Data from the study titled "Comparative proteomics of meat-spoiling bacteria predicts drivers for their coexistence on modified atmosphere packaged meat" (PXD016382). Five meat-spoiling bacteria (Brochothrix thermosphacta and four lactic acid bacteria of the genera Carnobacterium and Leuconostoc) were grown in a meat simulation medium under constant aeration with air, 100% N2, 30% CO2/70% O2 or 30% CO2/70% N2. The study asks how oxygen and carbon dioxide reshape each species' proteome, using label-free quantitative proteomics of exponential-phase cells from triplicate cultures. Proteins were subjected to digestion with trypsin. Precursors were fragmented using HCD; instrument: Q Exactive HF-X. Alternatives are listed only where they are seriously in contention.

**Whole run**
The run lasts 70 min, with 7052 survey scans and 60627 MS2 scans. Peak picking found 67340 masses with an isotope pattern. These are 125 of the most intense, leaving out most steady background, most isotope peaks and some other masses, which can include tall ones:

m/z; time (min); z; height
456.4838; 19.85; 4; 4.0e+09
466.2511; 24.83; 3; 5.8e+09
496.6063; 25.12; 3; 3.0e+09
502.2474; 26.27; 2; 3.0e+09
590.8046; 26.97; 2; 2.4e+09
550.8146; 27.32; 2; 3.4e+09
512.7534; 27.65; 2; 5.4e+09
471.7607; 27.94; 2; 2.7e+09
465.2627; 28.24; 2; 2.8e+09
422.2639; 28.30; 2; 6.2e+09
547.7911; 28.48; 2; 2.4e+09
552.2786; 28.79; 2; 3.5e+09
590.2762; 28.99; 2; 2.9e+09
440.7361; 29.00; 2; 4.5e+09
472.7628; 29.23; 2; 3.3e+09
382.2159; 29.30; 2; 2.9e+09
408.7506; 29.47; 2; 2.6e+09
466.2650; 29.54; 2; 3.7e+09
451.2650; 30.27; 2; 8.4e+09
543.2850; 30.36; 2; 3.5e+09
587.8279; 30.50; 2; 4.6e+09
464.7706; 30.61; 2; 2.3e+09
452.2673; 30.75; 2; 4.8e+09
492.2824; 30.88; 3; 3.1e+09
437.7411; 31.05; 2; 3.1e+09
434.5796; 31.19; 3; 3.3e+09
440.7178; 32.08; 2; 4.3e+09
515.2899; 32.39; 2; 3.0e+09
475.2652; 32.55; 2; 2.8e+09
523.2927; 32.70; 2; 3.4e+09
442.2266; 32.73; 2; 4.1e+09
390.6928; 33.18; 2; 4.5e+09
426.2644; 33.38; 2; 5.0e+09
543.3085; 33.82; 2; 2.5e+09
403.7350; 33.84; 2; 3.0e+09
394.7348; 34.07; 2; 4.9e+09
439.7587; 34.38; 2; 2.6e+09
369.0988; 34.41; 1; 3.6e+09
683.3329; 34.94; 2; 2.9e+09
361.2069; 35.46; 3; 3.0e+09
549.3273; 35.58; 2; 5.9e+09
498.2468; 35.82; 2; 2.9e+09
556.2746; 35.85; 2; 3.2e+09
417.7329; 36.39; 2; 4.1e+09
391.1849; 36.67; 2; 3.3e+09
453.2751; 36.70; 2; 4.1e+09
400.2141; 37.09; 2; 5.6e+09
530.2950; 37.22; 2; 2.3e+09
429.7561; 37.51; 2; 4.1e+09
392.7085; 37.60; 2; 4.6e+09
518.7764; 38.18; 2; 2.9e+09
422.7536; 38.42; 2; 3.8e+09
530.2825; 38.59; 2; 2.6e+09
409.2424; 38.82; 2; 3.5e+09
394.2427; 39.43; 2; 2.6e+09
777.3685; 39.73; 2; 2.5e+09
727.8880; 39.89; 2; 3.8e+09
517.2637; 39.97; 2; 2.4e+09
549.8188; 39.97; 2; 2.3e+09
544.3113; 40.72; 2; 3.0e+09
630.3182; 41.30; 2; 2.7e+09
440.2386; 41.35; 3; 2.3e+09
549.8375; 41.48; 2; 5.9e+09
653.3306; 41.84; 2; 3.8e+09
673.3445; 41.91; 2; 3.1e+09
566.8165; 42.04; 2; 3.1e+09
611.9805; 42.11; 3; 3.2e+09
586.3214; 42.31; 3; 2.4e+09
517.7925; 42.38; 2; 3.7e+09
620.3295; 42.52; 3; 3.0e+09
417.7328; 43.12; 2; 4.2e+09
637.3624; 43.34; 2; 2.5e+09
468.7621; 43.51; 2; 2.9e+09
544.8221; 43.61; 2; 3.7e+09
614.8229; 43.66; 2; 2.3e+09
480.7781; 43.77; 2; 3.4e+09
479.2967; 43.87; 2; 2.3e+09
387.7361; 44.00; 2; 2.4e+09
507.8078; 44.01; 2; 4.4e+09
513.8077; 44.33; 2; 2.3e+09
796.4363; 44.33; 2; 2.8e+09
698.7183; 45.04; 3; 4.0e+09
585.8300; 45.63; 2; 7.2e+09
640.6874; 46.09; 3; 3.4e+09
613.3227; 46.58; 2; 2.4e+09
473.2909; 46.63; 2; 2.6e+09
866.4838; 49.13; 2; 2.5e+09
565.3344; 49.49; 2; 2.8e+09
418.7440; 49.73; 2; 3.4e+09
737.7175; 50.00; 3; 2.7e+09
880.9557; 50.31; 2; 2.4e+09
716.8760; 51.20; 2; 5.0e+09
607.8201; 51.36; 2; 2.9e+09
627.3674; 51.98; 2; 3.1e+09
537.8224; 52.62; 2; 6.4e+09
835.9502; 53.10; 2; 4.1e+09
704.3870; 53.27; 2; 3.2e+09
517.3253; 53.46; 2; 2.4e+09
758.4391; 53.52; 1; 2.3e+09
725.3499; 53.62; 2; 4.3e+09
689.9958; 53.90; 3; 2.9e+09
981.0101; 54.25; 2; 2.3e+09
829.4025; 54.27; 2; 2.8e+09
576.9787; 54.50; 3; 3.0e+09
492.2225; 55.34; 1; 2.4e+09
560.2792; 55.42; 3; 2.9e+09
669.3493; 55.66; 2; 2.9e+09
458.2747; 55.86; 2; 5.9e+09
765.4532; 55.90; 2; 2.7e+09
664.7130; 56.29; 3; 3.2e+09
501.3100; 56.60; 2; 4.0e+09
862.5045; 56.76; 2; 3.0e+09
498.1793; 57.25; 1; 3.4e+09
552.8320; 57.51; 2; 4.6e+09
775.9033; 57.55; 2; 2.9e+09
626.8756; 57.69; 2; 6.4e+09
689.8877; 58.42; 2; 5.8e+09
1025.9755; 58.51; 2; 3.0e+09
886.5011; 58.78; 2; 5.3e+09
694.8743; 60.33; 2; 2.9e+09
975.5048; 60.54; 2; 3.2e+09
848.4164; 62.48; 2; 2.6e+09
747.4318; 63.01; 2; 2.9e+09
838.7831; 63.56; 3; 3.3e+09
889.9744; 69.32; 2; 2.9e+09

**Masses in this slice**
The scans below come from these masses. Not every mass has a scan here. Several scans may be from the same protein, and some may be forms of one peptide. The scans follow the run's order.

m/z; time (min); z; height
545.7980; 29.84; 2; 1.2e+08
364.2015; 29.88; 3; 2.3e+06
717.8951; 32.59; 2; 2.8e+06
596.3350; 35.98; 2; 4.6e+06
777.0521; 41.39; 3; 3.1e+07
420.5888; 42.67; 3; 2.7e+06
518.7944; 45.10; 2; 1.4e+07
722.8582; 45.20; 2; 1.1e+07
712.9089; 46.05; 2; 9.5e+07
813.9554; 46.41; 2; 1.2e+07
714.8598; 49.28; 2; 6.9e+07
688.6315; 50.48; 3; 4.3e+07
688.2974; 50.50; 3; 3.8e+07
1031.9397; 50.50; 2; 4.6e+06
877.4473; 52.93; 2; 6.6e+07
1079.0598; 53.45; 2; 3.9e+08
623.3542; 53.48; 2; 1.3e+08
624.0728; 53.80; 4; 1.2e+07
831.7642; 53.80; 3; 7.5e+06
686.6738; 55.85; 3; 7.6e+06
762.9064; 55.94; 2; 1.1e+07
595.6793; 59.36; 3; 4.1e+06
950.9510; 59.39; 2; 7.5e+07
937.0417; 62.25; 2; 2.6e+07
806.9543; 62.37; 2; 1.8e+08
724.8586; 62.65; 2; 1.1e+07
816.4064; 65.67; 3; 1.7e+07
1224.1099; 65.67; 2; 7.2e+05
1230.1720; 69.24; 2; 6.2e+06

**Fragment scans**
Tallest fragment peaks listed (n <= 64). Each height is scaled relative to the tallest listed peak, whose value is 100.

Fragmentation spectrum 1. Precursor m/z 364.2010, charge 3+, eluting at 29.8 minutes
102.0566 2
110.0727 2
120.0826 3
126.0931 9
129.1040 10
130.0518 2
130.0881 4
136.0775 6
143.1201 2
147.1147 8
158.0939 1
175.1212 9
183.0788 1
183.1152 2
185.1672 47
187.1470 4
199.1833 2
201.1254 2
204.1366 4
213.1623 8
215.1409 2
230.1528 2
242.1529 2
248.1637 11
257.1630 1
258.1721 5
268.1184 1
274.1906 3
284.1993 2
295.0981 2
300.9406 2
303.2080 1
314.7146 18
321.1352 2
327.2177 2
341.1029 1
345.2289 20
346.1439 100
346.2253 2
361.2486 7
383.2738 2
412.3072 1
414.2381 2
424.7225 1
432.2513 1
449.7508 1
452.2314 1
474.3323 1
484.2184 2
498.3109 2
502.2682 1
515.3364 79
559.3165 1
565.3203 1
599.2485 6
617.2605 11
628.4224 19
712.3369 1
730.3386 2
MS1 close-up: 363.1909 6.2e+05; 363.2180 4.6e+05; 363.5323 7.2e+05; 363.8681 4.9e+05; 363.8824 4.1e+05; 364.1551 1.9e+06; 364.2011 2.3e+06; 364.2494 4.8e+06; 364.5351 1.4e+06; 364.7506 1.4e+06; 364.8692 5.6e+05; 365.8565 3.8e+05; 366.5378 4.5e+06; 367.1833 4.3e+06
Match: ERTDDLITK 0.90
Ion assignments:
102.0566 → a1+
129.1040 → y1-H2O+
130.0881 → y1-NH3+
147.1147 → y1+
230.1528 → y2-H2O+
248.1637 → y2+
361.2486 → y3+
474.3323 → y4+
484.2184 → b4-H2O+
599.2485 → b5-H2O+
617.2605 → b5+
712.3369 → b6-H2O+
730.3386 → b6+

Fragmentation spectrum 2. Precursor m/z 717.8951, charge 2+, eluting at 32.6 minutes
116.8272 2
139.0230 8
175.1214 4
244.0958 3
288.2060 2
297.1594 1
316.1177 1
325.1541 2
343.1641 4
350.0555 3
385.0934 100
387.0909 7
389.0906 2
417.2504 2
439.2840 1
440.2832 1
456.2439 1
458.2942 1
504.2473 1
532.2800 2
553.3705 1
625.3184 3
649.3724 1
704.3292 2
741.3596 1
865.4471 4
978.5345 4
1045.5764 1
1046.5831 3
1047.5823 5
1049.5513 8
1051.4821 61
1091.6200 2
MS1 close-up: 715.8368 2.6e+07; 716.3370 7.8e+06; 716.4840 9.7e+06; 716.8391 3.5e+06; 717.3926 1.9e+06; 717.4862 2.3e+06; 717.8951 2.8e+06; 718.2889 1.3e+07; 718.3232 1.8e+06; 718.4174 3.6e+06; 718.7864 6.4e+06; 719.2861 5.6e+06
Match: ENVIITDTGSTKR as its M+1 isotope 0.90
Ion assignments:
175.1214 → y1+
244.0958 → b2+
325.1541 → b3-H2O+
343.1641 → b3+
649.3724 → y6+
865.4471 → y8+
978.5345 → y9+
1091.6200 → y10+

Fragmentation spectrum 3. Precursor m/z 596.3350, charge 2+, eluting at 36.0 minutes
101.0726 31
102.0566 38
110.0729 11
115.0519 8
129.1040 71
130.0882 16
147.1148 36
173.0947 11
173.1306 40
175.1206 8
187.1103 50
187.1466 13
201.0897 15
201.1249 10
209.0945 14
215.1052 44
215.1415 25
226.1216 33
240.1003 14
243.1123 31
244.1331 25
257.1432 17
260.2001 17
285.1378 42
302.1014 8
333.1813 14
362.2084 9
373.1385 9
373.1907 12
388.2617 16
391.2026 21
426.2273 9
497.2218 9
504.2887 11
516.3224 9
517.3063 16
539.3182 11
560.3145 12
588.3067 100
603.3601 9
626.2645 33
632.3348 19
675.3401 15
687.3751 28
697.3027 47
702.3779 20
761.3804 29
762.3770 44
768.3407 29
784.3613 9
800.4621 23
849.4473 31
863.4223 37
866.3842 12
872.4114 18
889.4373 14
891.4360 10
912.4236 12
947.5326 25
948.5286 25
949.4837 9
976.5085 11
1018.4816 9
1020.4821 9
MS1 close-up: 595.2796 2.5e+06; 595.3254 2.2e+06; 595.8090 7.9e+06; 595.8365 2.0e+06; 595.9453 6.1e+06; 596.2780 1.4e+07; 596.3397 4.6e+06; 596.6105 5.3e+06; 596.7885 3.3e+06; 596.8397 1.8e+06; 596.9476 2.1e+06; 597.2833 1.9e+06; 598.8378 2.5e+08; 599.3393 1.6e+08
Match: unknown

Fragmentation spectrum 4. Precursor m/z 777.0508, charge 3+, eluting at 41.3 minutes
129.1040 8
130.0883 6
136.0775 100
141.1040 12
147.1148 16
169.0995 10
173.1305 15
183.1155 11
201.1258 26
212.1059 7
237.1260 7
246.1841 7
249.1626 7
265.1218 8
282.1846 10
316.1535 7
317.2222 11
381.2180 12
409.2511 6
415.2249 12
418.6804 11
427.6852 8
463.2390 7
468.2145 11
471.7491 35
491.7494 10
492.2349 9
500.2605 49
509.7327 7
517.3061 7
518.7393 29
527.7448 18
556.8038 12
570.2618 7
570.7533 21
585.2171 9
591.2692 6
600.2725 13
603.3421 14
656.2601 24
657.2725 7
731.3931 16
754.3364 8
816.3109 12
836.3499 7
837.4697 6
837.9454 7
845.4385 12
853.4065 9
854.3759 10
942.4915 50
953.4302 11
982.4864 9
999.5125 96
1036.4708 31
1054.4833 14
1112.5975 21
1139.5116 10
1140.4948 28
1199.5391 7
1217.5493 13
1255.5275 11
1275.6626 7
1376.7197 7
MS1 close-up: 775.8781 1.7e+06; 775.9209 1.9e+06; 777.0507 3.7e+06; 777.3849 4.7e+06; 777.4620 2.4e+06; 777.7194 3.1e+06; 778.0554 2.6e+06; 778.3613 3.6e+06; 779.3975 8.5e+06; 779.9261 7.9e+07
Match: APEDDQPTVTYIGPNGAGHYVK 0.98
Ion assignments:
129.1040 → y1-H2O+
130.0883 → y1-NH3+
136.0775 → imm. Y
141.1040 → a2+
147.1148 → y1+
169.0995 → b2+
173.1305 → internal-TV-CO
183.1155 → internal-TV-H2O
201.1258 → internal-TV
212.1059 → internal-PN
237.1260 → internal-TY-CO
246.1841 → y2+
265.1218 → internal-TY
409.2511 → y3+
463.2390 → y9-NH3++
471.7491 → y9++
491.7494 → y10-NH3++
500.2605 → y10++
556.8038 → y11++
656.2601 → b6+
731.3931 → y7+
836.3499 → b8-H2O+
845.4385 → y8+
942.4915 → y9+
953.4302 → b9+
982.4864 → y10-NH3+
999.5125 → y10+
1036.4708 → b10-H2O+
1054.4833 → b10+
1112.5975 → y11+
1199.5391 → b11-H2O+
1217.5493 → b11+
1275.6626 → y12+
1376.7197 → y13+

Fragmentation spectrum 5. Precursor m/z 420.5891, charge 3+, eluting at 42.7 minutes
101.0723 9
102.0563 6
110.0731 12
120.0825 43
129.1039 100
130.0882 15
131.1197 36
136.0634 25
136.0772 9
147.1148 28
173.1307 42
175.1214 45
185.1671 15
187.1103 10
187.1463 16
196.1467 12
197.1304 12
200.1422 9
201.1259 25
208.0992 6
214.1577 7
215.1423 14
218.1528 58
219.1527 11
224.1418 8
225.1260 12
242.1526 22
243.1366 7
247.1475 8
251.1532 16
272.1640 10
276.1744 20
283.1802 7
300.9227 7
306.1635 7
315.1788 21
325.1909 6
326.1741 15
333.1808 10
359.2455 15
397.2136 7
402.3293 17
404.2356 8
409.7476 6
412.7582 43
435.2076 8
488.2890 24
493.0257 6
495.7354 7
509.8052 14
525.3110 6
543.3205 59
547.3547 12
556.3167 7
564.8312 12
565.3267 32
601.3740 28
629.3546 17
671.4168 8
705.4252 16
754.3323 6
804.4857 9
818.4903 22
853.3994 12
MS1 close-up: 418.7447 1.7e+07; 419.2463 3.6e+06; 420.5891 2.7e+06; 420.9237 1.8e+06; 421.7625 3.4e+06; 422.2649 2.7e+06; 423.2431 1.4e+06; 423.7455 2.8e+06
Match: LQTVFKPLDAK 0.99
Ion assignments:
101.0723 → imm. Q
120.0825 → imm. F
129.1039 → y1-H2O+
130.0882 → y1-NH3+
147.1148 → y1+
200.1422 → y2-H2O+
201.1259 → y2-NH3+
214.1577 → a2+
218.1528 → y2+
224.1418 → b2-H2O+
225.1260 → b2-NH3+
242.1526 → b2+
272.1640 → y5++
325.1909 → b3-H2O+
326.1741 → b3-NH3+
333.1808 → y3+
397.2136 → internal-PLDA
409.7476 → y7++
509.8052 → y9++
525.3110 → y5-H2O+
543.3205 → y5+
564.8312 → y10-H2O++
565.3267 → y10-NH3++
671.4168 → y6+
818.4903 → y7+

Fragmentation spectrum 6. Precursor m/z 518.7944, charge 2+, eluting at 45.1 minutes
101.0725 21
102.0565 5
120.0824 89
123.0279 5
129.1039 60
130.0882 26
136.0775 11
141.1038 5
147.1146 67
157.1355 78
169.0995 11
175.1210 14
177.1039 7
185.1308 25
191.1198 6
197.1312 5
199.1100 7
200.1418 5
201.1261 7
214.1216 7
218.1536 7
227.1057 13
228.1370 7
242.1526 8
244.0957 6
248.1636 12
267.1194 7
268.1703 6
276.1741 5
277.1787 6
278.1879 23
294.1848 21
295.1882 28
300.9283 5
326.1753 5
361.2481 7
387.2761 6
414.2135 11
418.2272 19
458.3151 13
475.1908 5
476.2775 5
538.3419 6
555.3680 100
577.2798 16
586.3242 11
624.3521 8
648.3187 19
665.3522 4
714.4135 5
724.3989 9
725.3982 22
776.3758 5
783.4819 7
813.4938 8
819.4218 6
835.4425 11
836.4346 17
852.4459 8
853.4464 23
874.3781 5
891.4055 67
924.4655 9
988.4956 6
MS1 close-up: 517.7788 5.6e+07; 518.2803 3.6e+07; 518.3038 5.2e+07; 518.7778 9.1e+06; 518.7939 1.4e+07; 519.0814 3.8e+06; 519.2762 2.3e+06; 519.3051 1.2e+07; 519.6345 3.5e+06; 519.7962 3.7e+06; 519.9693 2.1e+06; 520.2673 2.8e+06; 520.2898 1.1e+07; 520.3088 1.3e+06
Match: ALQTFDLTK 0.99
Ion assignments:
101.0725 → imm. Q
120.0824 → imm. F
129.1039 → y1-H2O+
130.0882 → y1-NH3+
147.1146 → y1+
157.1355 → a2+
185.1308 → b2+
248.1636 → y2+
361.2481 → y3+
476.2775 → y4+
724.3989 → y6+

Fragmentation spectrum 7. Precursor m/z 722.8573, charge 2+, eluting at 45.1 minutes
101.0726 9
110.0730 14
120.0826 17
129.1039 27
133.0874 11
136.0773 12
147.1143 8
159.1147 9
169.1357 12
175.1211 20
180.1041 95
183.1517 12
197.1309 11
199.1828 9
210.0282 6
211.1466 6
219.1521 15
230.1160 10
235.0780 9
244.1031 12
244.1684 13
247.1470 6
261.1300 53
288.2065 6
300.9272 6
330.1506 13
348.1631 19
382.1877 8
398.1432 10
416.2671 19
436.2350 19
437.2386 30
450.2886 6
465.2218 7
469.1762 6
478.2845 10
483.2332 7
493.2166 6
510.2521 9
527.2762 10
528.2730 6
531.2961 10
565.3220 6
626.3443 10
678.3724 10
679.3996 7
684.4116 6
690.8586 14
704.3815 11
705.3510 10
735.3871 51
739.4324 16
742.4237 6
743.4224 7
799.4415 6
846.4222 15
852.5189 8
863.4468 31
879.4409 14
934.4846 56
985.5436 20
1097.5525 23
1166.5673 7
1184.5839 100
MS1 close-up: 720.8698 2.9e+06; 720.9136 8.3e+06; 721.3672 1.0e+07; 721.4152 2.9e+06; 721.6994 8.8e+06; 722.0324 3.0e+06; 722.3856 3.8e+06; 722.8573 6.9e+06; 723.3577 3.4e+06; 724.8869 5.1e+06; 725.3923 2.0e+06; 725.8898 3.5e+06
Match: IM[+15.9949]SYAQGFDQLR 0.99
Ion assignments:
101.0726 → imm. Q
120.0826 → imm. F
136.0773 → imm. Y
175.1211 → y1+
197.1309 → b2-CH4SO+
235.0780 → internal-M[+15.9949]S
261.1300 → b2+
288.2065 → y2+
330.1506 → b3-H2O+
348.1631 → b3+
398.1432 → internal-M[+15.9949]SY
416.2671 → y3+
493.2166 → b4-H2O+
531.2961 → y4+
690.8586 → precursor-CH4SO++
735.3871 → y6+
846.4222 → y7-NH3+
863.4468 → y7+
934.4846 → y8+
1097.5525 → y9+
1166.5673 → y10-H2O+
1184.5839 → y10+

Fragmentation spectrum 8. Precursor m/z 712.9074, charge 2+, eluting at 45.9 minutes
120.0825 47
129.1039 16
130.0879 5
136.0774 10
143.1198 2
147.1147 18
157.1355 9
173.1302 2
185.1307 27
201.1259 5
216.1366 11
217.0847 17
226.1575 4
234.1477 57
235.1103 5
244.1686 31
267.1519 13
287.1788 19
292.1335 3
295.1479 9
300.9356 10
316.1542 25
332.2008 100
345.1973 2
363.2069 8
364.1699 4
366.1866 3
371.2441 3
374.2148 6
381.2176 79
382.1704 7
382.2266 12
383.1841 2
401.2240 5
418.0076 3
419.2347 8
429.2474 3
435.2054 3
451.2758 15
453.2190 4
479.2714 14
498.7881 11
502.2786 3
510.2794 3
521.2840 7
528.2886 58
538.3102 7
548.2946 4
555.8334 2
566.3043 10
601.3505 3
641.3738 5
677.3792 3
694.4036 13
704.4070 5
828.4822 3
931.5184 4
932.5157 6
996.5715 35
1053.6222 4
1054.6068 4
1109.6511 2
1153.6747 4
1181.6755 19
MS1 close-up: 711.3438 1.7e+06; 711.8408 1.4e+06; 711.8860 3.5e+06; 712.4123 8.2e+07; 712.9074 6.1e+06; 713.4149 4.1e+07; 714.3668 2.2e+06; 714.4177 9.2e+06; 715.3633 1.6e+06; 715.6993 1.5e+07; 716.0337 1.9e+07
Match: SEVLPANLVQAQR 0.90
Ion assignments:
217.0847 → b2+
316.1542 → b3+
374.2148 → y3+
498.7881 → y9++
502.2786 → y4+
601.3505 → y5+
828.4822 → y7+
996.5715 → y9+
1109.6511 → y10+

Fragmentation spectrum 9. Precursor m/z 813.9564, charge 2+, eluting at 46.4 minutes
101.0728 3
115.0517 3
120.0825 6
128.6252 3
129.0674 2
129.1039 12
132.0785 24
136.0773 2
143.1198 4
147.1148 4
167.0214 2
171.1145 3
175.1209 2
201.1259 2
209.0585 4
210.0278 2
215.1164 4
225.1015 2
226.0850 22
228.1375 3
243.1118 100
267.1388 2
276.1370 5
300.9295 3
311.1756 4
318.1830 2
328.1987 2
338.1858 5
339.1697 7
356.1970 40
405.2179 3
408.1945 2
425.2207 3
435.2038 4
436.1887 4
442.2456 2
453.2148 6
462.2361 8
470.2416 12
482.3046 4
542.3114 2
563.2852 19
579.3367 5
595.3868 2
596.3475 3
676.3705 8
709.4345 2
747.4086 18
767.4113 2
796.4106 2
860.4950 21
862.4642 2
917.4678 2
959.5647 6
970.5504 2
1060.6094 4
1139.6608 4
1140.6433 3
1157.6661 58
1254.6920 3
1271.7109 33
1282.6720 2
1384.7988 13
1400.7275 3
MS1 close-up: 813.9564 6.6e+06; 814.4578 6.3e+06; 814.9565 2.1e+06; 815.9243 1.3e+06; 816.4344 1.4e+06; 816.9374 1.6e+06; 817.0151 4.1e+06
Match: NQINPTVIAITGSNGK 0.99
Ion assignments:
101.0728 → imm. Q
129.1039 → y1-H2O+
147.1148 → y1+
201.1259 → internal-TV
215.1164 → a2+
225.1015 → b2-H2O+
226.0850 → b2-NH3+
228.1375 → internal-IN
243.1118 → b2+
318.1830 → y3+
328.1987 → a3+
338.1858 → b3-H2O+
339.1697 → b3-NH3+
356.1970 → b3+
405.2179 → y4+
442.2456 → a4+
453.2148 → b4-NH3+
462.2361 → y5+
470.2416 → b4+
482.3046 → internal-PTVIA
563.2852 → y6+
579.3367 → y12++
595.3868 → internal-PTVIAI
676.3705 → y7+
747.4086 → y8+
767.4113 → b7+
860.4950 → y9+
959.5647 → y10+
1060.6094 → y11+
1139.6608 → y12-H2O+
1140.6433 → y12-NH3+
1157.6661 → y12+
1254.6920 → y13-NH3+
1271.7109 → y13+
1384.7988 → y14+

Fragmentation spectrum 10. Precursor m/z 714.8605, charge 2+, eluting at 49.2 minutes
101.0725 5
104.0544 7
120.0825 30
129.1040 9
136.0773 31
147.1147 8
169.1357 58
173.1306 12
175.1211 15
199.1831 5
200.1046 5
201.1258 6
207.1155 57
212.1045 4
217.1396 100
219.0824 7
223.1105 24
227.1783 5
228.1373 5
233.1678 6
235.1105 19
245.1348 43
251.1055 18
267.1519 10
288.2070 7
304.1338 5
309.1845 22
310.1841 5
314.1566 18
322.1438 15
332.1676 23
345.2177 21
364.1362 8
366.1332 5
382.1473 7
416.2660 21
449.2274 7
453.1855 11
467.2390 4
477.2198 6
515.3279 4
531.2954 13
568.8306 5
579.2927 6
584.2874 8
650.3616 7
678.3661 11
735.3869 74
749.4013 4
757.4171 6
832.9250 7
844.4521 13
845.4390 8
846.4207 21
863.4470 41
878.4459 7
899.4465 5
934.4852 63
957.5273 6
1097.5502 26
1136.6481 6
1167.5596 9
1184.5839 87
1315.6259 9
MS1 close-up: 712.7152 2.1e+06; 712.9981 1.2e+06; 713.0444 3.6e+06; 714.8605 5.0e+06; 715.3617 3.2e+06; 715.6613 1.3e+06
Compared with scan 7, this peptide measures about 15.99 Da lighter. Shared peaks include that scan's y2+, y3+, y4+, y6+, y7+, y8+, y9+ and y10+. Shifted by that mass: that scan's b2+ to 245.1348, b3+ to 332.1676.
Match: IMSYAQGFDQLR 0.99
Ion assignments:
101.0725 → imm. Q
104.0544 → imm. M
120.0825 → imm. F
136.0773 → imm. Y
175.1211 → y1+
200.1046 → internal-AQ
207.1155 → internal-YA-CO
217.1396 → a2+
219.0824 → internal-MS
223.1105 → internal-SY-CO
235.1105 → internal-YA
245.1348 → b2+
251.1055 → internal-SY
288.2070 → y2+
304.1338 → internal-SYA-H2O
314.1566 → b3-H2O+
322.1438 → internal-SYA
332.1676 → b3+
364.1362 → internal-MSY-H2O
382.1473 → internal-MSY
416.2660 → y3+
453.1855 → internal-MSYA
477.2198 → b4-H2O+
531.2954 → y4+
584.2874 → y10-NH3++
678.3661 → y5+
735.3869 → y6+
845.4390 → y7-H2O+
846.4207 → y7-NH3+
863.4470 → y7+
934.4852 → y8+
1097.5502 → y9+
1167.5596 → y10-NH3+
1184.5839 → y10+
1315.6259 → y11+

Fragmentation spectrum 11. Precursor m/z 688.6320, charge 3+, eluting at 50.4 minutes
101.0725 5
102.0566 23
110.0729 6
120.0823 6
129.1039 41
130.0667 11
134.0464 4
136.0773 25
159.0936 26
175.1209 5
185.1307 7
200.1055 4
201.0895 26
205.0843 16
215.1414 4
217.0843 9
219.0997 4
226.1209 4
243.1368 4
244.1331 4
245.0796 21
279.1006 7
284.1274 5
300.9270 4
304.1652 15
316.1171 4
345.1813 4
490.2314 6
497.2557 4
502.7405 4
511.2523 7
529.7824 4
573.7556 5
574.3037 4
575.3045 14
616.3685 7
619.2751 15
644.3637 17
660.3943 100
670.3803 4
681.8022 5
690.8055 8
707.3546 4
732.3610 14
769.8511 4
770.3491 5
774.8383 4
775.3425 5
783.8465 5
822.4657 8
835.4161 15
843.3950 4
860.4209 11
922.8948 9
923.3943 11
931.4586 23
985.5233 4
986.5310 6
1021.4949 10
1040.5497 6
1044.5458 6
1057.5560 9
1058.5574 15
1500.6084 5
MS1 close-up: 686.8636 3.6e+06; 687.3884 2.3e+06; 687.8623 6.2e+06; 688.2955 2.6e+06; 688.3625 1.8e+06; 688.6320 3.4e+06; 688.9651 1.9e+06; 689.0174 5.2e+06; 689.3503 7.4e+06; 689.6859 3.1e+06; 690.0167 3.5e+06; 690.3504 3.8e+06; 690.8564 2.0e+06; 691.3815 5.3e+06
Match: TDKPSGEMYHFSWYDEA as its M+1 isotope 0.90
Ion assignments:
102.0566 → imm. E
110.0729 → imm. H
120.0823 → imm. F
136.0773 → imm. Y
159.0936 → imm. W
201.0895 → y2-H2O+
217.0843 → b2+
219.0997 → y2+
316.1171 → y3-H2O+
345.1813 → b3+
511.2523 → b5-H2O+
573.7556 → b10++
681.8022 → b12-H2O++
690.8055 → b12++
774.8383 → b13-H2O++
775.3425 → b13-H2O++ M+1
783.8465 → b13++
922.8948 → b15++
923.3943 → b15++ M+1

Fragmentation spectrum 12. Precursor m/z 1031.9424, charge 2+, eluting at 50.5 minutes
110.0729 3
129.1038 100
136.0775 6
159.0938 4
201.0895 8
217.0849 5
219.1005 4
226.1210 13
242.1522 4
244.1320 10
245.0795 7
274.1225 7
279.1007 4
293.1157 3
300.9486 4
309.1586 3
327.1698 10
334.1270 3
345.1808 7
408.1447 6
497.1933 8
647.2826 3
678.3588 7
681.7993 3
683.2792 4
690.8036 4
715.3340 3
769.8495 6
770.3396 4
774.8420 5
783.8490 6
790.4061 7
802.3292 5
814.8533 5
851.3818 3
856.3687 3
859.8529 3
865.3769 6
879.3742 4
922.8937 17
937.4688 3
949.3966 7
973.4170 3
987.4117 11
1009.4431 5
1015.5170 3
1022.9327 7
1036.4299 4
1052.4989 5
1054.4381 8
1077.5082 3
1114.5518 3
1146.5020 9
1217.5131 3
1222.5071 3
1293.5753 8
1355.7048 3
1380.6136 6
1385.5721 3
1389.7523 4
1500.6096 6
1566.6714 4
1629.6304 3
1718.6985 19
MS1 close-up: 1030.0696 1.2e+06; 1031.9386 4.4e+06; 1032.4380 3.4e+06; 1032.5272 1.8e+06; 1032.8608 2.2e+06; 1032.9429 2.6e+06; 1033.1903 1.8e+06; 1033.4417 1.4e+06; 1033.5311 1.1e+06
Match: TDKPSGEMYHFSWYDEA 0.99
Ion assignments:
110.0729 → imm. H
136.0775 → imm. Y
159.0938 → imm. W
201.0895 → y2-H2O+
217.0849 → b2+
219.1005 → y2+
244.1320 → internal-DK
245.0795 → internal-DE
274.1225 → internal-SW
279.1007 → internal-YD
327.1698 → b3-H2O+
334.1270 → y3+
345.1808 → b3+
408.1447 → internal-YDE
497.1933 → y4+
647.2826 → b11++
681.7993 → b12-H2O++
683.2792 → y5+
690.8036 → b12++
715.3340 → b7+
774.8420 → b13-H2O++
783.8490 → b13++
802.3292 → y13-H2O++
856.3687 → b14-H2O++
859.8529 → y14++
865.3769 → b14++
922.8937 → b15++
987.4117 → b16++
1009.4431 → b9+
1022.9327 → precursor-H2O++
1036.4299 → y8-H2O+
1054.4381 → y8+
1146.5020 → b10+
1217.5131 → y9+
1293.5753 → b11+
1380.6136 → b12+
1566.6714 → b13+
1718.6985 → y14+

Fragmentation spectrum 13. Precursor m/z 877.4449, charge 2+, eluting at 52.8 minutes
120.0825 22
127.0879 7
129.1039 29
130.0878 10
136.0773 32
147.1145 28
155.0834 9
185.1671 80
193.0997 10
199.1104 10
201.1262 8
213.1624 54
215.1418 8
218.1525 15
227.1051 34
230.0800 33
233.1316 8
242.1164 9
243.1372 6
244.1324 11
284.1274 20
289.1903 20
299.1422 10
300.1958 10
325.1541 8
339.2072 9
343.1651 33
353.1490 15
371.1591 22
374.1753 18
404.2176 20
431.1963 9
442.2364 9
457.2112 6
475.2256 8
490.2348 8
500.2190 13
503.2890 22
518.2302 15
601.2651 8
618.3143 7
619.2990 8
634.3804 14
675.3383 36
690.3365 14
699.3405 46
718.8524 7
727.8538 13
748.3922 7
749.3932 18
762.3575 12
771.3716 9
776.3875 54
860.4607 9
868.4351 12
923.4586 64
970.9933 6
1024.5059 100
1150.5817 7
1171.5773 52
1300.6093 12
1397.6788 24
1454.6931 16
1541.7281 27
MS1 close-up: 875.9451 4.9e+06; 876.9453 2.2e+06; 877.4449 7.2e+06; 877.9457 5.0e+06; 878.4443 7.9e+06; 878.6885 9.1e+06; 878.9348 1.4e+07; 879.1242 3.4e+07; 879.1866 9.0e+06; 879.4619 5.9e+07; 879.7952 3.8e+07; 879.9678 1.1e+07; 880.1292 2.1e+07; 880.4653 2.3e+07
Match: VLSGPEFTFTGDVDAAK 0.99
Ion assignments:
120.0825 → imm. F
127.0879 → internal-GP-CO
129.1039 → y1-H2O+
130.0878 → y1-NH3+
147.1145 → y1+
155.0834 → internal-GP
185.1671 → a2+
199.1104 → internal-PE-CO
201.1262 → y2-NH3+
213.1624 → b2+
218.1525 → y2+
227.1051 → internal-PE
242.1164 → internal-SGP
284.1274 → internal-GPE
289.1903 → y3+
300.1958 → b3+
339.2072 → b4-H2O+
371.1591 → internal-SGPE
374.1753 → internal-PEF
404.2176 → y4+
431.1963 → internal-GPEF
475.2256 → internal-PEFT
503.2890 → y5+
618.3143 → y6+
675.3383 → y7+
690.3365 → y13-H2O++
699.3405 → y13++
718.8524 → y14-H2O++
727.8538 → y14++
762.3575 → y15-H2O++
771.3716 → y15++
776.3875 → y8+
868.4351 → precursor-H2O++
923.4586 → y9+
1024.5059 → y10+
1171.5773 → y11+
1300.6093 → y12+
1397.6788 → y13+
1454.6931 → y14+
1541.7281 → y15+

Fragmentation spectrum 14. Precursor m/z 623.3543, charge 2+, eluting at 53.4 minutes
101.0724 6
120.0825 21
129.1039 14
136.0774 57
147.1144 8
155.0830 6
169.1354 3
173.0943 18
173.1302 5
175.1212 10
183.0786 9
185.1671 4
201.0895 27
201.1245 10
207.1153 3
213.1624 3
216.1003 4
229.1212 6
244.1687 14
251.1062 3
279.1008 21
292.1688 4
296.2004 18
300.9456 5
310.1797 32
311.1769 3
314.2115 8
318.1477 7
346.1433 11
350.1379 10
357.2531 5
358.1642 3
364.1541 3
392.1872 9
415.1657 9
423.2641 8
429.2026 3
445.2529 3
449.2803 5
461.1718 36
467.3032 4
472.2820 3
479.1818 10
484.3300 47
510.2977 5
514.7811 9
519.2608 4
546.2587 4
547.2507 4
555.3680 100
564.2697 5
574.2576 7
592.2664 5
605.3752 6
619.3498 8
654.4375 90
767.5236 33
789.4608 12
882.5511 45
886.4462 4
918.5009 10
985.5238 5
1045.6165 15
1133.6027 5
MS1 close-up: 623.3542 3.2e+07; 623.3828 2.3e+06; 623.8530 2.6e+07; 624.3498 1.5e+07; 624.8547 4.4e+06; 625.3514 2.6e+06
Match: EAYDLVAPVLR 0.99
Ion assignments:
136.0774 → imm. Y
173.0943 → a2+
175.1212 → y1+
183.0786 → b2-H2O+
185.1671 → internal-LV-CO
201.0895 → b2+
213.1624 → internal-LV
229.1212 → internal-DL
251.1062 → internal-YD-CO
279.1008 → internal-YD
346.1433 → b3-H2O+
350.1379 → internal-AYD
364.1541 → b3+
392.1872 → internal-YDL
461.1718 → b4-H2O+
467.3032 → y4-NH3+
479.1818 → b4+
484.3300 → y4+
555.3680 → y5+
564.2697 → a5+
574.2576 → b5-H2O+
592.2664 → b5+
654.4375 → y6+
767.5236 → y7+
882.5511 → y8+
1045.6165 → y9+
Probable second peptide in the scan: LSQEGLFDLPK (2+, m/z 623.84): y1+ 147.1144, b2+ 201.1245, y2+ 244.1687, y3+ 357.2531, y4+ 472.2820, y5+ 619.3498, y7+ 789.4608, y8+ 918.5009, y10+ 1133.6027

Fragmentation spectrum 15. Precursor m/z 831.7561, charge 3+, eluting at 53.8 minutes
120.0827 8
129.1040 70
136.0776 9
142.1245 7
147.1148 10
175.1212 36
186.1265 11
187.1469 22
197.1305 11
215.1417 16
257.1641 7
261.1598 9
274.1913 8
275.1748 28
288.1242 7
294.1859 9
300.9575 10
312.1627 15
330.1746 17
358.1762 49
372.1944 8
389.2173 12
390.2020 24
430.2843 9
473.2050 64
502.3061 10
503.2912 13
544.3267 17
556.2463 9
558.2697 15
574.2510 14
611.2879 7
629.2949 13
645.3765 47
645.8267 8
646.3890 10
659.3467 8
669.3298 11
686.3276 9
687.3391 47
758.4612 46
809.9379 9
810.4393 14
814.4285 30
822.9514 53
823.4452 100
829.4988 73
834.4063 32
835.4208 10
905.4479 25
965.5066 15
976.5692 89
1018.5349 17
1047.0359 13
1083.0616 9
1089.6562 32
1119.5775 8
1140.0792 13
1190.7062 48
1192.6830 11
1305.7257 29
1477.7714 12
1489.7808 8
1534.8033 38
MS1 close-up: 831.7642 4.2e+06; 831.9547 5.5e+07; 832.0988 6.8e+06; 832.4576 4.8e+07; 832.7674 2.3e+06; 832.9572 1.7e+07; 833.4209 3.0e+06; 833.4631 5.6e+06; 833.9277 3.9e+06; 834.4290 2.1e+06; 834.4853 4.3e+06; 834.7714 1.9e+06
Match: ITDAYSTNHNLHNLLLDTYFK 0.90
Ion assignments:
120.0827 → imm. F
129.1040 → y1-H2O+
136.0776 → imm. Y
147.1148 → y1+
187.1469 → a2+
197.1305 → b2-H2O+
215.1417 → b2+
294.1859 → y2+
312.1627 → b3-H2O+
330.1746 → b3+
814.4285 → y13++
965.5066 → y16++
1047.0359 → y17++
1140.0792 → y19++
Probable second peptide in the scan: KGGDDTLFALTNGVVR (2+, m/z 831.96): y1+ 175.1212, b2+ 186.1265, y2+ 274.1913, b4+ 358.1762, y4+ 430.2843, b5+ 473.2050, y5+ 544.3267, b6+ 574.2510, y6+ 645.3765, b7+ 687.3391, y7+ 758.4612, y8+ 829.4988, b8+ 834.4063, b9+ 905.4479, y9+ 976.5692, b10+ 1018.5349, y10+ 1089.6562, b11+ 1119.5775, y11+ 1190.7062, y12+ 1305.7257, y15+ 1534.8033

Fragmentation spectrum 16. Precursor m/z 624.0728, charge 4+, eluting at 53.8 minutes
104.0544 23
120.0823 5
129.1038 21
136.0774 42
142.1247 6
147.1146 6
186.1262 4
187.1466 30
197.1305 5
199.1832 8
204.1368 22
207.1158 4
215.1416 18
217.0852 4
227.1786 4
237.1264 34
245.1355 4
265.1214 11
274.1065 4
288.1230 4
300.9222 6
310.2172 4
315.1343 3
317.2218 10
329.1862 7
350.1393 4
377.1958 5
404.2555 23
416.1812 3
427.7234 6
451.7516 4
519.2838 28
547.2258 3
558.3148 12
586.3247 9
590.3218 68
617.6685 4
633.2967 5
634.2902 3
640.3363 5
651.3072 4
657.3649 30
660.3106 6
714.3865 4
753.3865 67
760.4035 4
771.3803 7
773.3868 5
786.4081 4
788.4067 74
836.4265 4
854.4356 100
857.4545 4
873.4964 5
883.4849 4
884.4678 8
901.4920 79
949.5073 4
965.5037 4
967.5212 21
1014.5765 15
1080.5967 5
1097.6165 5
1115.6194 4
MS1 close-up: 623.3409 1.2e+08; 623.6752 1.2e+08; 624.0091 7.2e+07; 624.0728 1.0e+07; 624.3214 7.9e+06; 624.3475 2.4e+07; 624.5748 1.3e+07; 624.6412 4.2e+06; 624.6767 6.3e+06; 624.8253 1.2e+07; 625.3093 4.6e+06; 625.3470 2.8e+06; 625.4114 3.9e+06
Same neutral mass as scan 15, at another charge and at about the same time. The peaks in common include scan 15's b2+, y1+ and y16++.
Match: ITDAYSTNHNLHNLLLDTYFK 0.90
Ion assignments:
120.0823 → imm. F
129.1038 → y1-H2O+
136.0774 → imm. Y
147.1146 → y1+
187.1466 → a2+
197.1305 → b2-H2O+
215.1416 → b2+
288.1230 → internal-TDA
350.1393 → internal-DAY
633.2967 → b6-H2O+
651.3072 → b6+
786.4081 → y6+
854.4356 → b15++
965.5037 → y16++
Probable second peptide in the scan: KLTNEAMLITYADSLGK (3+, m/z 623.34): y2+ 204.1368, y3+ 317.2218, y4+ 404.2555, y5+ 519.2838, b5+ 586.3247, y6+ 590.3218, b6+ 657.3649, y7+ 753.3865, b7+ 788.4067, b8+ 901.4920, y9+ 967.5212, b9+ 1014.5765, b10+ 1115.6194

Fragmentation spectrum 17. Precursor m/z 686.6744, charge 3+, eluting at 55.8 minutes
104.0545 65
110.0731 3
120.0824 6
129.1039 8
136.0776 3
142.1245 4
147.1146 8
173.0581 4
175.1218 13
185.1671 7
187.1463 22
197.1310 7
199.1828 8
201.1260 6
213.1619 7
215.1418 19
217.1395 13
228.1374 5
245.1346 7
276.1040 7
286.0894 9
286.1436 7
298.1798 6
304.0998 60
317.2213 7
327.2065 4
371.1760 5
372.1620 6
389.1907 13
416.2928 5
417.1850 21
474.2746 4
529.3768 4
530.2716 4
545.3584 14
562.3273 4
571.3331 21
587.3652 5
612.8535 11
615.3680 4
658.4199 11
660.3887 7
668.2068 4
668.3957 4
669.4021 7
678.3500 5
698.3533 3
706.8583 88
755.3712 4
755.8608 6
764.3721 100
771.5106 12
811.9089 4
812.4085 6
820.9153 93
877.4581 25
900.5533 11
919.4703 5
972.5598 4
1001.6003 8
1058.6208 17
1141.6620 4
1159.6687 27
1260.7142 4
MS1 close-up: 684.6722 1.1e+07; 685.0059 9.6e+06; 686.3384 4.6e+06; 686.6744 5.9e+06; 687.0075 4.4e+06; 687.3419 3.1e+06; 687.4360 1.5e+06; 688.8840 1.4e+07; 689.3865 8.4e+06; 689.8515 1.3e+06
Match: GDMLIDGGNTFFEDTIRR as its M+1 isotope 0.99
Ion assignments:
104.0545 → imm. M
120.0824 → imm. F
173.0581 → b2+
175.1218 → y1+
187.1463 → internal-TI-CO
197.1310 → internal-TI-H2O
215.1418 → internal-TI
217.1395 → internal-ML-CO
245.1346 → internal-ML
276.1040 → a3+
286.0894 → b3-H2O+
286.1436 → internal-IDG
304.0998 → b3+
389.1907 → a4+
417.1850 → b4+
530.2716 → b5+
545.3584 → y4+
660.3887 → y5+
678.3500 → y11++
706.8583 → y12++
755.3712 → y13-H2O++
755.8608 → y13-NH3++
764.3721 → y13++
811.9089 → y14-H2O++
812.4085 → y14-NH3++
820.9153 → y14++
877.4581 → y15++
919.4703 → y7-NH3+

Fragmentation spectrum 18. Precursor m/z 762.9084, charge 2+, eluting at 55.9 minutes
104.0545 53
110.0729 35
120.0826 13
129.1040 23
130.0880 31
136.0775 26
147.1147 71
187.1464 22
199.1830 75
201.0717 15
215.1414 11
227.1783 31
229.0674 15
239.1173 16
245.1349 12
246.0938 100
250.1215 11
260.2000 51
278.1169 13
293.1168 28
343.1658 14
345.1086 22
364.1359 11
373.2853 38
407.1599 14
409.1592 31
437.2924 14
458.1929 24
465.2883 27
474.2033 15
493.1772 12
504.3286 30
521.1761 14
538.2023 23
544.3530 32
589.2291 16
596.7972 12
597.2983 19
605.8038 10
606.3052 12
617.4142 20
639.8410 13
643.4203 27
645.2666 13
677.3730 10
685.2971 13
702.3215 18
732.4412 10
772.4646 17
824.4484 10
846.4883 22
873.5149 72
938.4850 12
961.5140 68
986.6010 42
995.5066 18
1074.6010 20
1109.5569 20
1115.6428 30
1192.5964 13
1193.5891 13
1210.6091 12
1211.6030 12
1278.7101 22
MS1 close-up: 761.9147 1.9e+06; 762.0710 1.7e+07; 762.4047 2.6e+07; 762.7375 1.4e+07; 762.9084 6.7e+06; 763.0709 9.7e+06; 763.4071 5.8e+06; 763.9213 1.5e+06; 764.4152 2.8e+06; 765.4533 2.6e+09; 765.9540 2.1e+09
Match: MNYEITEVGNILK as its M+1 isotope 0.99
Ion assignments:
104.0545 → imm. M
129.1040 → y1-H2O+
130.0880 → y1-NH3+
136.0775 → imm. Y
147.1147 → y1+
187.1464 → internal-IT-CO
199.1830 → internal-IL-CO
215.1414 → internal-IT
227.1783 → internal-IL
229.0674 → b2-NH3+
246.0938 → b2+
250.1215 → internal-NY-CO
260.2000 → y2+
278.1169 → internal-NY
293.1168 → internal-YE
373.2853 → y3+
407.1599 → internal-NYE
409.1592 → b3+
521.1761 → b4-NH3+
538.2023 → b4+
544.3530 → y5+
643.4203 → y6+
772.4646 → y7+
873.5149 → y8+
986.6010 → y9+
1115.6428 → y10+
1278.7101 → y11+

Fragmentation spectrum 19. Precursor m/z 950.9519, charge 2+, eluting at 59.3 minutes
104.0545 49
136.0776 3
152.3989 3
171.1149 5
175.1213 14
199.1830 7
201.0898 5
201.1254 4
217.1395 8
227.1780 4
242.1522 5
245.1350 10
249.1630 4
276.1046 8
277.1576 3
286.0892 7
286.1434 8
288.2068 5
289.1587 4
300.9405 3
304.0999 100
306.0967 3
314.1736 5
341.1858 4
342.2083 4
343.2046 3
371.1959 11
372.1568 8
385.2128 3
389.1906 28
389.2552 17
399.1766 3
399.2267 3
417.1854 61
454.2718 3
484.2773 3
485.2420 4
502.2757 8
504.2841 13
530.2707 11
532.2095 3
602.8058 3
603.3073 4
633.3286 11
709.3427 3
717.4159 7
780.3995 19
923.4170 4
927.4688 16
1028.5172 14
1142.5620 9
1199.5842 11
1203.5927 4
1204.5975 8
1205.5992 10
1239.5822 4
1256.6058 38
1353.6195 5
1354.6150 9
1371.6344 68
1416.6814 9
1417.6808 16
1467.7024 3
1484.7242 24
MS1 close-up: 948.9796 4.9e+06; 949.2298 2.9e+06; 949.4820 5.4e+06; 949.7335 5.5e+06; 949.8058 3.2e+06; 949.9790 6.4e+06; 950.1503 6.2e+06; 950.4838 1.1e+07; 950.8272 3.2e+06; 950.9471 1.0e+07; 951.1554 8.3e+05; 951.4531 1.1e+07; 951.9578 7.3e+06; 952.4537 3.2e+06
Match: GDMLIDGGNTFFEDTIR 0.99
Ion assignments:
104.0545 → imm. M
175.1213 → y1+
199.1830 → internal-LI-CO
217.1395 → internal-ML-CO
227.1780 → internal-LI
245.1350 → internal-ML
276.1046 → a3+
286.0892 → b3-H2O+
286.1434 → internal-IDG
288.2068 → y2+
304.0999 → b3+
342.2083 → internal-LID
389.1906 → a4+
389.2552 → y3+
399.1766 → b4-H2O+
399.2267 → internal-LIDG
417.1854 → b4+
502.2757 → a5+
504.2841 → y4+
530.2707 → b5+
633.3286 → y5+
780.3995 → y6+
927.4688 → y7+
1028.5172 → y8+
1142.5620 → y9+
1199.5842 → y10+
1239.5822 → y11-NH3+
1256.6058 → y11+
1353.6195 → y12-H2O+
1354.6150 → y12-NH3+
1371.6344 → y12+
1467.7024 → y13-NH3+
1484.7242 → y13+

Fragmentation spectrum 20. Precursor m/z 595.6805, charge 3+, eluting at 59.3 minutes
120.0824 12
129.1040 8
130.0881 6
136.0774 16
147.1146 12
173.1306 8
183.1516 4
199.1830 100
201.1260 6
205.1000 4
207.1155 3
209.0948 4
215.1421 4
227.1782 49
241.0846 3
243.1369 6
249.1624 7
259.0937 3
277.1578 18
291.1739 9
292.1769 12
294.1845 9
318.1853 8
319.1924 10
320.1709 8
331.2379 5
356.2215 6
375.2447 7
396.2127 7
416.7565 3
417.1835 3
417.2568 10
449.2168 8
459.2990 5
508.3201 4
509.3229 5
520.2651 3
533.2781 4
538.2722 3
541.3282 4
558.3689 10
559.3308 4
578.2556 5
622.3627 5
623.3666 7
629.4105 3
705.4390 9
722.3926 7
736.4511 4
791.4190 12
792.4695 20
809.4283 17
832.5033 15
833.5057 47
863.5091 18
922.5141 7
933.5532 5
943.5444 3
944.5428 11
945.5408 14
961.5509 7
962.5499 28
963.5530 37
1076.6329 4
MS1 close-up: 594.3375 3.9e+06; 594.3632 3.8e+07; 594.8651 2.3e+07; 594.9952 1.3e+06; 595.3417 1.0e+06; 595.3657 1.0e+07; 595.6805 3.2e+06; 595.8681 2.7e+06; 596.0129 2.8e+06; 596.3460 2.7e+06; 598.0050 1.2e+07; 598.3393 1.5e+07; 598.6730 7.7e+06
Match: KFVPSYSIASFVQAIK 0.99
Ion assignments:
120.0824 → imm. F
129.1040 → y1-H2O+
130.0881 → y1-NH3+
136.0774 → imm. Y
147.1146 → y1+
331.2379 → y3+
375.2447 → b3+
396.2127 → b7-H2O++
459.2990 → y4+
558.3689 → y5+
559.3308 → b5+
705.4390 → y6+
722.3926 → b6+
791.4190 → b7-H2O+
792.4695 → y7+
809.4283 → b7+
863.5091 → y8+
922.5141 → b8+
Probable second peptide in the scan: LIEPLNTLFK (2+, m/z 594.36): b2+ 227.1782, y2+ 294.1845, b3+ 356.2215, y4+ 508.3201, y5+ 622.3627, y7+ 832.5033, y8+ 961.5509

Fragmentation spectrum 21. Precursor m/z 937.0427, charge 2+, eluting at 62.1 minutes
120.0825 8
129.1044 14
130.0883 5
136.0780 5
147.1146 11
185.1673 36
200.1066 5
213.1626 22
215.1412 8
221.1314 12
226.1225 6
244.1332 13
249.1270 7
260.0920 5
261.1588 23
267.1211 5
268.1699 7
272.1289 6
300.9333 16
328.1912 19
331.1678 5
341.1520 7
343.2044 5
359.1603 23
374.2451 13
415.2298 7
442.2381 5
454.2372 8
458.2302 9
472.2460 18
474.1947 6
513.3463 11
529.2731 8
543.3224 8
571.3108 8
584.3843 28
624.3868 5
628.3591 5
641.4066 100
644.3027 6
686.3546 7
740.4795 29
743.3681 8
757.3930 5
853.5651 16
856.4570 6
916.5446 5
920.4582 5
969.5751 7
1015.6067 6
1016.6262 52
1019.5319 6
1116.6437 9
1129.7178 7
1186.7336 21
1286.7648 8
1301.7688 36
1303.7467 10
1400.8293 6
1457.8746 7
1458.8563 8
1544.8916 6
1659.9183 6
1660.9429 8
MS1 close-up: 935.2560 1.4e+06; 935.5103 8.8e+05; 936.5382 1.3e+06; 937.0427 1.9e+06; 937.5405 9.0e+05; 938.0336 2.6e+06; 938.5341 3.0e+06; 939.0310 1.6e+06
Match: VLDSGVDGIYLVGPLLNK as its M+1 isotope 0.99
Ion assignments:
129.1044 → y1-H2O+
130.0883 → y1-NH3+
136.0780 → imm. Y
147.1146 → y1+
185.1673 → a2+
213.1626 → b2+
244.1332 → y2-NH3+
260.0920 → internal-DSG
261.1588 → y2+
268.1699 → internal-GPL
272.1289 → internal-GVD
328.1912 → b3+
359.1603 → internal-DSGV
374.2451 → y3+
454.2372 → b5-H2O+
472.2460 → b5+
543.3224 → a6+
571.3108 → b6+
584.3843 → y5+
624.3868 → y6-NH3+
641.4066 → y6+
740.4795 → y7+
743.3681 → b8+
853.5651 → y8+
856.4570 → b9+
1016.6262 → y9+
1129.7178 → y10+
1186.7336 → y11+
1301.7688 → y12+
1400.8293 → y13+
1544.8916 → y15+
1659.9183 → y16+

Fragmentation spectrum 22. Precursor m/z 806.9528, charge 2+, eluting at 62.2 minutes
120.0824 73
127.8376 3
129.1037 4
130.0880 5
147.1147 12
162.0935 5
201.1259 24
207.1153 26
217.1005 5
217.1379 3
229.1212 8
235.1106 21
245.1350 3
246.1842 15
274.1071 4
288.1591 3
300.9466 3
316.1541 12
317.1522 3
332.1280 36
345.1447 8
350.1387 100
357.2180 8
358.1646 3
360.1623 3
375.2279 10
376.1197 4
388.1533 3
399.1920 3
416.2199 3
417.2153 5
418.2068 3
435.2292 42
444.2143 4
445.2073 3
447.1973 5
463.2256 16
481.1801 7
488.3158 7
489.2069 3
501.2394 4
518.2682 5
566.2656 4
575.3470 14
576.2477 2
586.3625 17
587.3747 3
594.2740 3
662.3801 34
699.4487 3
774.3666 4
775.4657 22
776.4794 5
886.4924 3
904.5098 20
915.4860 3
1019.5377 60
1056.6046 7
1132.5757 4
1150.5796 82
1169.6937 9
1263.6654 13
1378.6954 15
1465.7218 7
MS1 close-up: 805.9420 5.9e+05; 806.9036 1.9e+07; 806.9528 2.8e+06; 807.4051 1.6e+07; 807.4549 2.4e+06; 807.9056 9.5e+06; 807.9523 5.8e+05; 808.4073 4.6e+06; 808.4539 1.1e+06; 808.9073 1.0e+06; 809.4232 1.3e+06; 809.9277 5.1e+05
Match: GTDAVIDELLPQLTK 0.75 or anything else 0.25
Ion assignments:
129.1037 → y1-H2O+
130.0880 → y1-NH3+
147.1147 → y1+
274.1071 → b3+
317.1522 → a4+
345.1447 → b4+
416.2199 → a5+
444.2143 → b5+
586.3625 → y5+
699.4487 → y6+
1056.6046 → y9+
1169.6937 → y10+

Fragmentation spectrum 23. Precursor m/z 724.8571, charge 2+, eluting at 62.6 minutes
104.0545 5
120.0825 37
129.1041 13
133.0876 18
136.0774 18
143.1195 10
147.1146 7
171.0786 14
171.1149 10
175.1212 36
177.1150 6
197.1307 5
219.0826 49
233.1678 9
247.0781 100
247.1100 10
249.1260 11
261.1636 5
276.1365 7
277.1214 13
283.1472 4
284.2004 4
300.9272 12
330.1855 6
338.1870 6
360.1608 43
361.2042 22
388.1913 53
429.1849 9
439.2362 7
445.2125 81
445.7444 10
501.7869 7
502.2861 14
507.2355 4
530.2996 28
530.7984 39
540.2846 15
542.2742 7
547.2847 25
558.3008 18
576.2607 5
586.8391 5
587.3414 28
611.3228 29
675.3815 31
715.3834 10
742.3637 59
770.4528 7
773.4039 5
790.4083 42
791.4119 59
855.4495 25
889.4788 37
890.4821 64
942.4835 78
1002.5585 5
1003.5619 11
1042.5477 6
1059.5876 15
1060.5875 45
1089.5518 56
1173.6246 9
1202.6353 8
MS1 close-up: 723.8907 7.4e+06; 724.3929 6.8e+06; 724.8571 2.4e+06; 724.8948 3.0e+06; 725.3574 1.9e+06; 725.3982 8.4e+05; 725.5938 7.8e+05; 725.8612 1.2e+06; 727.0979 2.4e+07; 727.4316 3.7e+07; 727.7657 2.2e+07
Match: DMLFSIMATTYR 0.99
Ion assignments:
104.0545 → imm. M
120.0825 → imm. F
136.0774 → imm. Y
175.1212 → y1+
219.0826 → a2+
233.1678 → internal-LF-CO
247.0781 → b2+
261.1636 → internal-LF
338.1870 → y2+
360.1608 → b3+
439.2362 → y3+
507.2355 → b4+
540.2846 → y4+
576.2607 → b5-H2O+
611.3228 → y5+
742.3637 → y6+
855.4495 → y7+
942.4835 → y8+
1089.5518 → y9+
1202.6353 → y10+

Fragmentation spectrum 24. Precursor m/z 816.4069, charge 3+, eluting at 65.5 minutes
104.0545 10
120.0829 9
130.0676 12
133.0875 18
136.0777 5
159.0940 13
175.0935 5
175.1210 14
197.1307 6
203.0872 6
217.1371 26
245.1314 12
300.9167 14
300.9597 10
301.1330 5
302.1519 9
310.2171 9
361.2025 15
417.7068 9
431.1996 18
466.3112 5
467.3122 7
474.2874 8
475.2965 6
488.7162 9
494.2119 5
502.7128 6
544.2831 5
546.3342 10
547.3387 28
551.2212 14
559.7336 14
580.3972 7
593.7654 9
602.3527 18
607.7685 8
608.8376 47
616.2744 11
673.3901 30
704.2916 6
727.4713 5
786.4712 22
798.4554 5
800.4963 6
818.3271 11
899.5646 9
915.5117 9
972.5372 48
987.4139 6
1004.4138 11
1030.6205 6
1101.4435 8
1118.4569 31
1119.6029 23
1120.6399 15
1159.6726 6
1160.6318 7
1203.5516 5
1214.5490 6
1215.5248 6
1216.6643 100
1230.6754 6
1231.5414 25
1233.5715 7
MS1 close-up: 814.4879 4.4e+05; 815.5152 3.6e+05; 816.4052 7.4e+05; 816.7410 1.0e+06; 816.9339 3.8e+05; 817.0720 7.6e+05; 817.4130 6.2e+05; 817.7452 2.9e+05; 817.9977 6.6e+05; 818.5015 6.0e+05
Match: MASNHYNWNLPFGELAQLWR 0.99
Ion assignments:
104.0545 → imm. M
120.0829 → imm. F
136.0777 → imm. Y
159.0940 → imm. W
175.0935 → a2+
175.1210 → y1+
203.0872 → b2+
217.1371 → internal-PF-CO
245.1314 → internal-PF
301.1330 → internal-HY
302.1519 → internal-PFG
361.2025 → y2+
431.1996 → internal-PFGE
474.2874 → y3+
502.7128 → b8++
544.2831 → internal-PFGEL
551.2212 → b9-NH3++
559.7336 → b9++
602.3527 → y4+
607.7685 → b10-NH3++
608.8376 → y10++
616.2744 → b10++
673.3901 → y5+
704.2916 → b6+
786.4712 → y6+
818.3271 → b7+
915.5117 → y7+
972.5372 → y8+
1004.4138 → b8+
1101.4435 → b9-NH3+
1118.4569 → b9+
1119.6029 → y9+
1203.5516 → a10+
1216.6643 → y10+
1231.5414 → b10+

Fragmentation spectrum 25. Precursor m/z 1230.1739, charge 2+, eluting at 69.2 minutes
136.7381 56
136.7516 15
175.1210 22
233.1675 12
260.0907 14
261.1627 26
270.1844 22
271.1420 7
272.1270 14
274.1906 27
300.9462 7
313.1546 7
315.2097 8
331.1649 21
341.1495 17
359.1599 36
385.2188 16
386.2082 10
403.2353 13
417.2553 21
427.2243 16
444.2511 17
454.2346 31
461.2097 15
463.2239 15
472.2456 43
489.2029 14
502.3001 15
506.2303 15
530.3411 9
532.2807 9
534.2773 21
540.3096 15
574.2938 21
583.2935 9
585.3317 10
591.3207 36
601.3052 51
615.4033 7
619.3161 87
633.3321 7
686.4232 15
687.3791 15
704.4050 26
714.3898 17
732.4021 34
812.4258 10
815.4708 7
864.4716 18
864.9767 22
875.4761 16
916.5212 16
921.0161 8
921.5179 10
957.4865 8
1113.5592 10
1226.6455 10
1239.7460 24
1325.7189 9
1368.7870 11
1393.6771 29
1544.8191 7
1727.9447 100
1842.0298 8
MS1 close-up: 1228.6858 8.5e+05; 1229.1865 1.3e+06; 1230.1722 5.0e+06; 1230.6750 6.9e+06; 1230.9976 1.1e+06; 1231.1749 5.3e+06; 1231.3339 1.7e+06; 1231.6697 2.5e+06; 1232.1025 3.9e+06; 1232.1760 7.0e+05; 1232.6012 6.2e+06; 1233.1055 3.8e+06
Match: SDGVLFIPFDEPLLTEAIVQQK 0.99
Ion assignments:
233.1675 → internal-LF-CO
260.0907 → b3+
261.1627 → internal-LF
270.1844 → internal-GVL
272.1270 → internal-DGV
331.1649 → a4+
341.1495 → b4-H2O+
359.1599 → b4+
386.2082 → y3-NH3+
403.2353 → y3+
417.2553 → internal-GVLF
444.2511 → a5+
454.2346 → b5-H2O+
472.2456 → b5+
489.2029 → internal-PFDE
502.3001 → y4+
591.3207 → a6+
601.3052 → b6-H2O+
619.3161 → b6+
686.4232 → y6+
704.4050 → a7+
714.3898 → b7-H2O+
732.4021 → b7+
815.4708 → y7+
864.4716 → y15++
864.9767 → y15++ M+1
916.5212 → y8+
921.0161 → y16++
921.5179 → y16++ M+1
1239.7460 → y11+
1368.7870 → y12+
1727.9447 → y15+

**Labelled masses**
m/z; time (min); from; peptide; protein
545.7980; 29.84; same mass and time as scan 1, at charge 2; ERTDDLITK; gndA
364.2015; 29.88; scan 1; ERTDDLITK; gndA
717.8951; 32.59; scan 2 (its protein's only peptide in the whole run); ENVIITDTGSTKR as its M+1 isotope; Prephenate dehydrogenase/arogenate dehydrogenase family protein (A0AB35G0V2) (rests on one peptide)
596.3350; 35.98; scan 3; not assigned; -
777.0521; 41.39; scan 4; APEDDQPTVTYIGPNGAGHYVK; gndA
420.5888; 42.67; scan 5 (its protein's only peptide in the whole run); LQTVFKPLDAK; Prephenate dehydrogenase/arogenate dehydrogenase family protein (A0AB35G0V2) (rests on one peptide)
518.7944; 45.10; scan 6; ALQTFDLTK; murF
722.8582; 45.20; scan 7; IM[+15.9949]SYAQGFDQLR; gndA
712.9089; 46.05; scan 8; SEVLPANLVQAQR; gndA
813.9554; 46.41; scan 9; NQINPTVIAITGSNGK; murF
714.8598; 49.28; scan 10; IMSYAQGFDQLR; gndA
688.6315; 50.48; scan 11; TDKPSGEMYHFSWYDEA as its M+1 isotope; gndA
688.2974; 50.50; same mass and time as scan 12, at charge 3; TDKPSGEMYHFSWYDEA; gndA
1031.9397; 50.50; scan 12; TDKPSGEMYHFSWYDEA; gndA
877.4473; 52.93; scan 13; VLSGPEFTFTGDVDAAK; gndA
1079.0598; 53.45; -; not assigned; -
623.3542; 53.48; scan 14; EAYDLVAPVLR; gndA
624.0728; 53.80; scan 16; ITDAYSTNHNLHNLLLDTYFK; gndA
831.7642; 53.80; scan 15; ITDAYSTNHNLHNLLLDTYFK; gndA
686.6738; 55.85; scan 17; GDMLIDGGNTFFEDTIRR as its M+1 isotope; gndA
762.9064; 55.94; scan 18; MNYEITEVGNILK as its M+1 isotope; murF
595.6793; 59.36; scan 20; KFVPSYSIASFVQAIK; gndA
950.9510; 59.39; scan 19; GDMLIDGGNTFFEDTIR; gndA
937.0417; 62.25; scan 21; VLDSGVDGIYLVGPLLNK as its M+1 isotope; murF
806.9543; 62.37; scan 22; GTDAVIDELLPQLTK (uncertain); a variant or close relative of gndA, if the peptide is right
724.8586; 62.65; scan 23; DMLFSIMATTYR; murF
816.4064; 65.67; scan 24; MASNHYNWNLPFGELAQLWR; gndA
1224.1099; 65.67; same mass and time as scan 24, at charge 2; MASNHYNWNLPFGELAQLWR; gndA
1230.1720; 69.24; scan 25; SDGVLFIPFDEPLLTEAIVQQK; murF

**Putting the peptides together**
- Scans 1, 4, 7, 8, 10, 11, 12, 13, 14, 15, 16, 17, 19, 20 and 24: 12 peptides of 6-phosphogluconate dehydrogenase, decarboxylating (gndA, A0AB35FZZ9). These scans cover residues 37-45, 50-65, 94-111, 147-157, 163-184, 305-321, 333-364, 377-397, 436-448 and 459-475 of its 475 residues. Scan 22 may belong here too.
- Scans 2 and 5: 2 peptides of Prephenate dehydrogenase/arogenate dehydrogenase family protein (KII88_07770, A0AB35G0V2). These scans cover residues 87-99 and 156-166 of its 280 residues.
- Scans 6, 9, 18, 21, 23 and 25: 6 peptides of UDP-N-acetylmuramoyl-tripeptide--D-alanyl-D-alanine ligase (murF, A0AB35FXB3). These scans cover residues 1-13, 95-110, 115-126, 210-231, 291-299 and 365-382 of its 441 residues.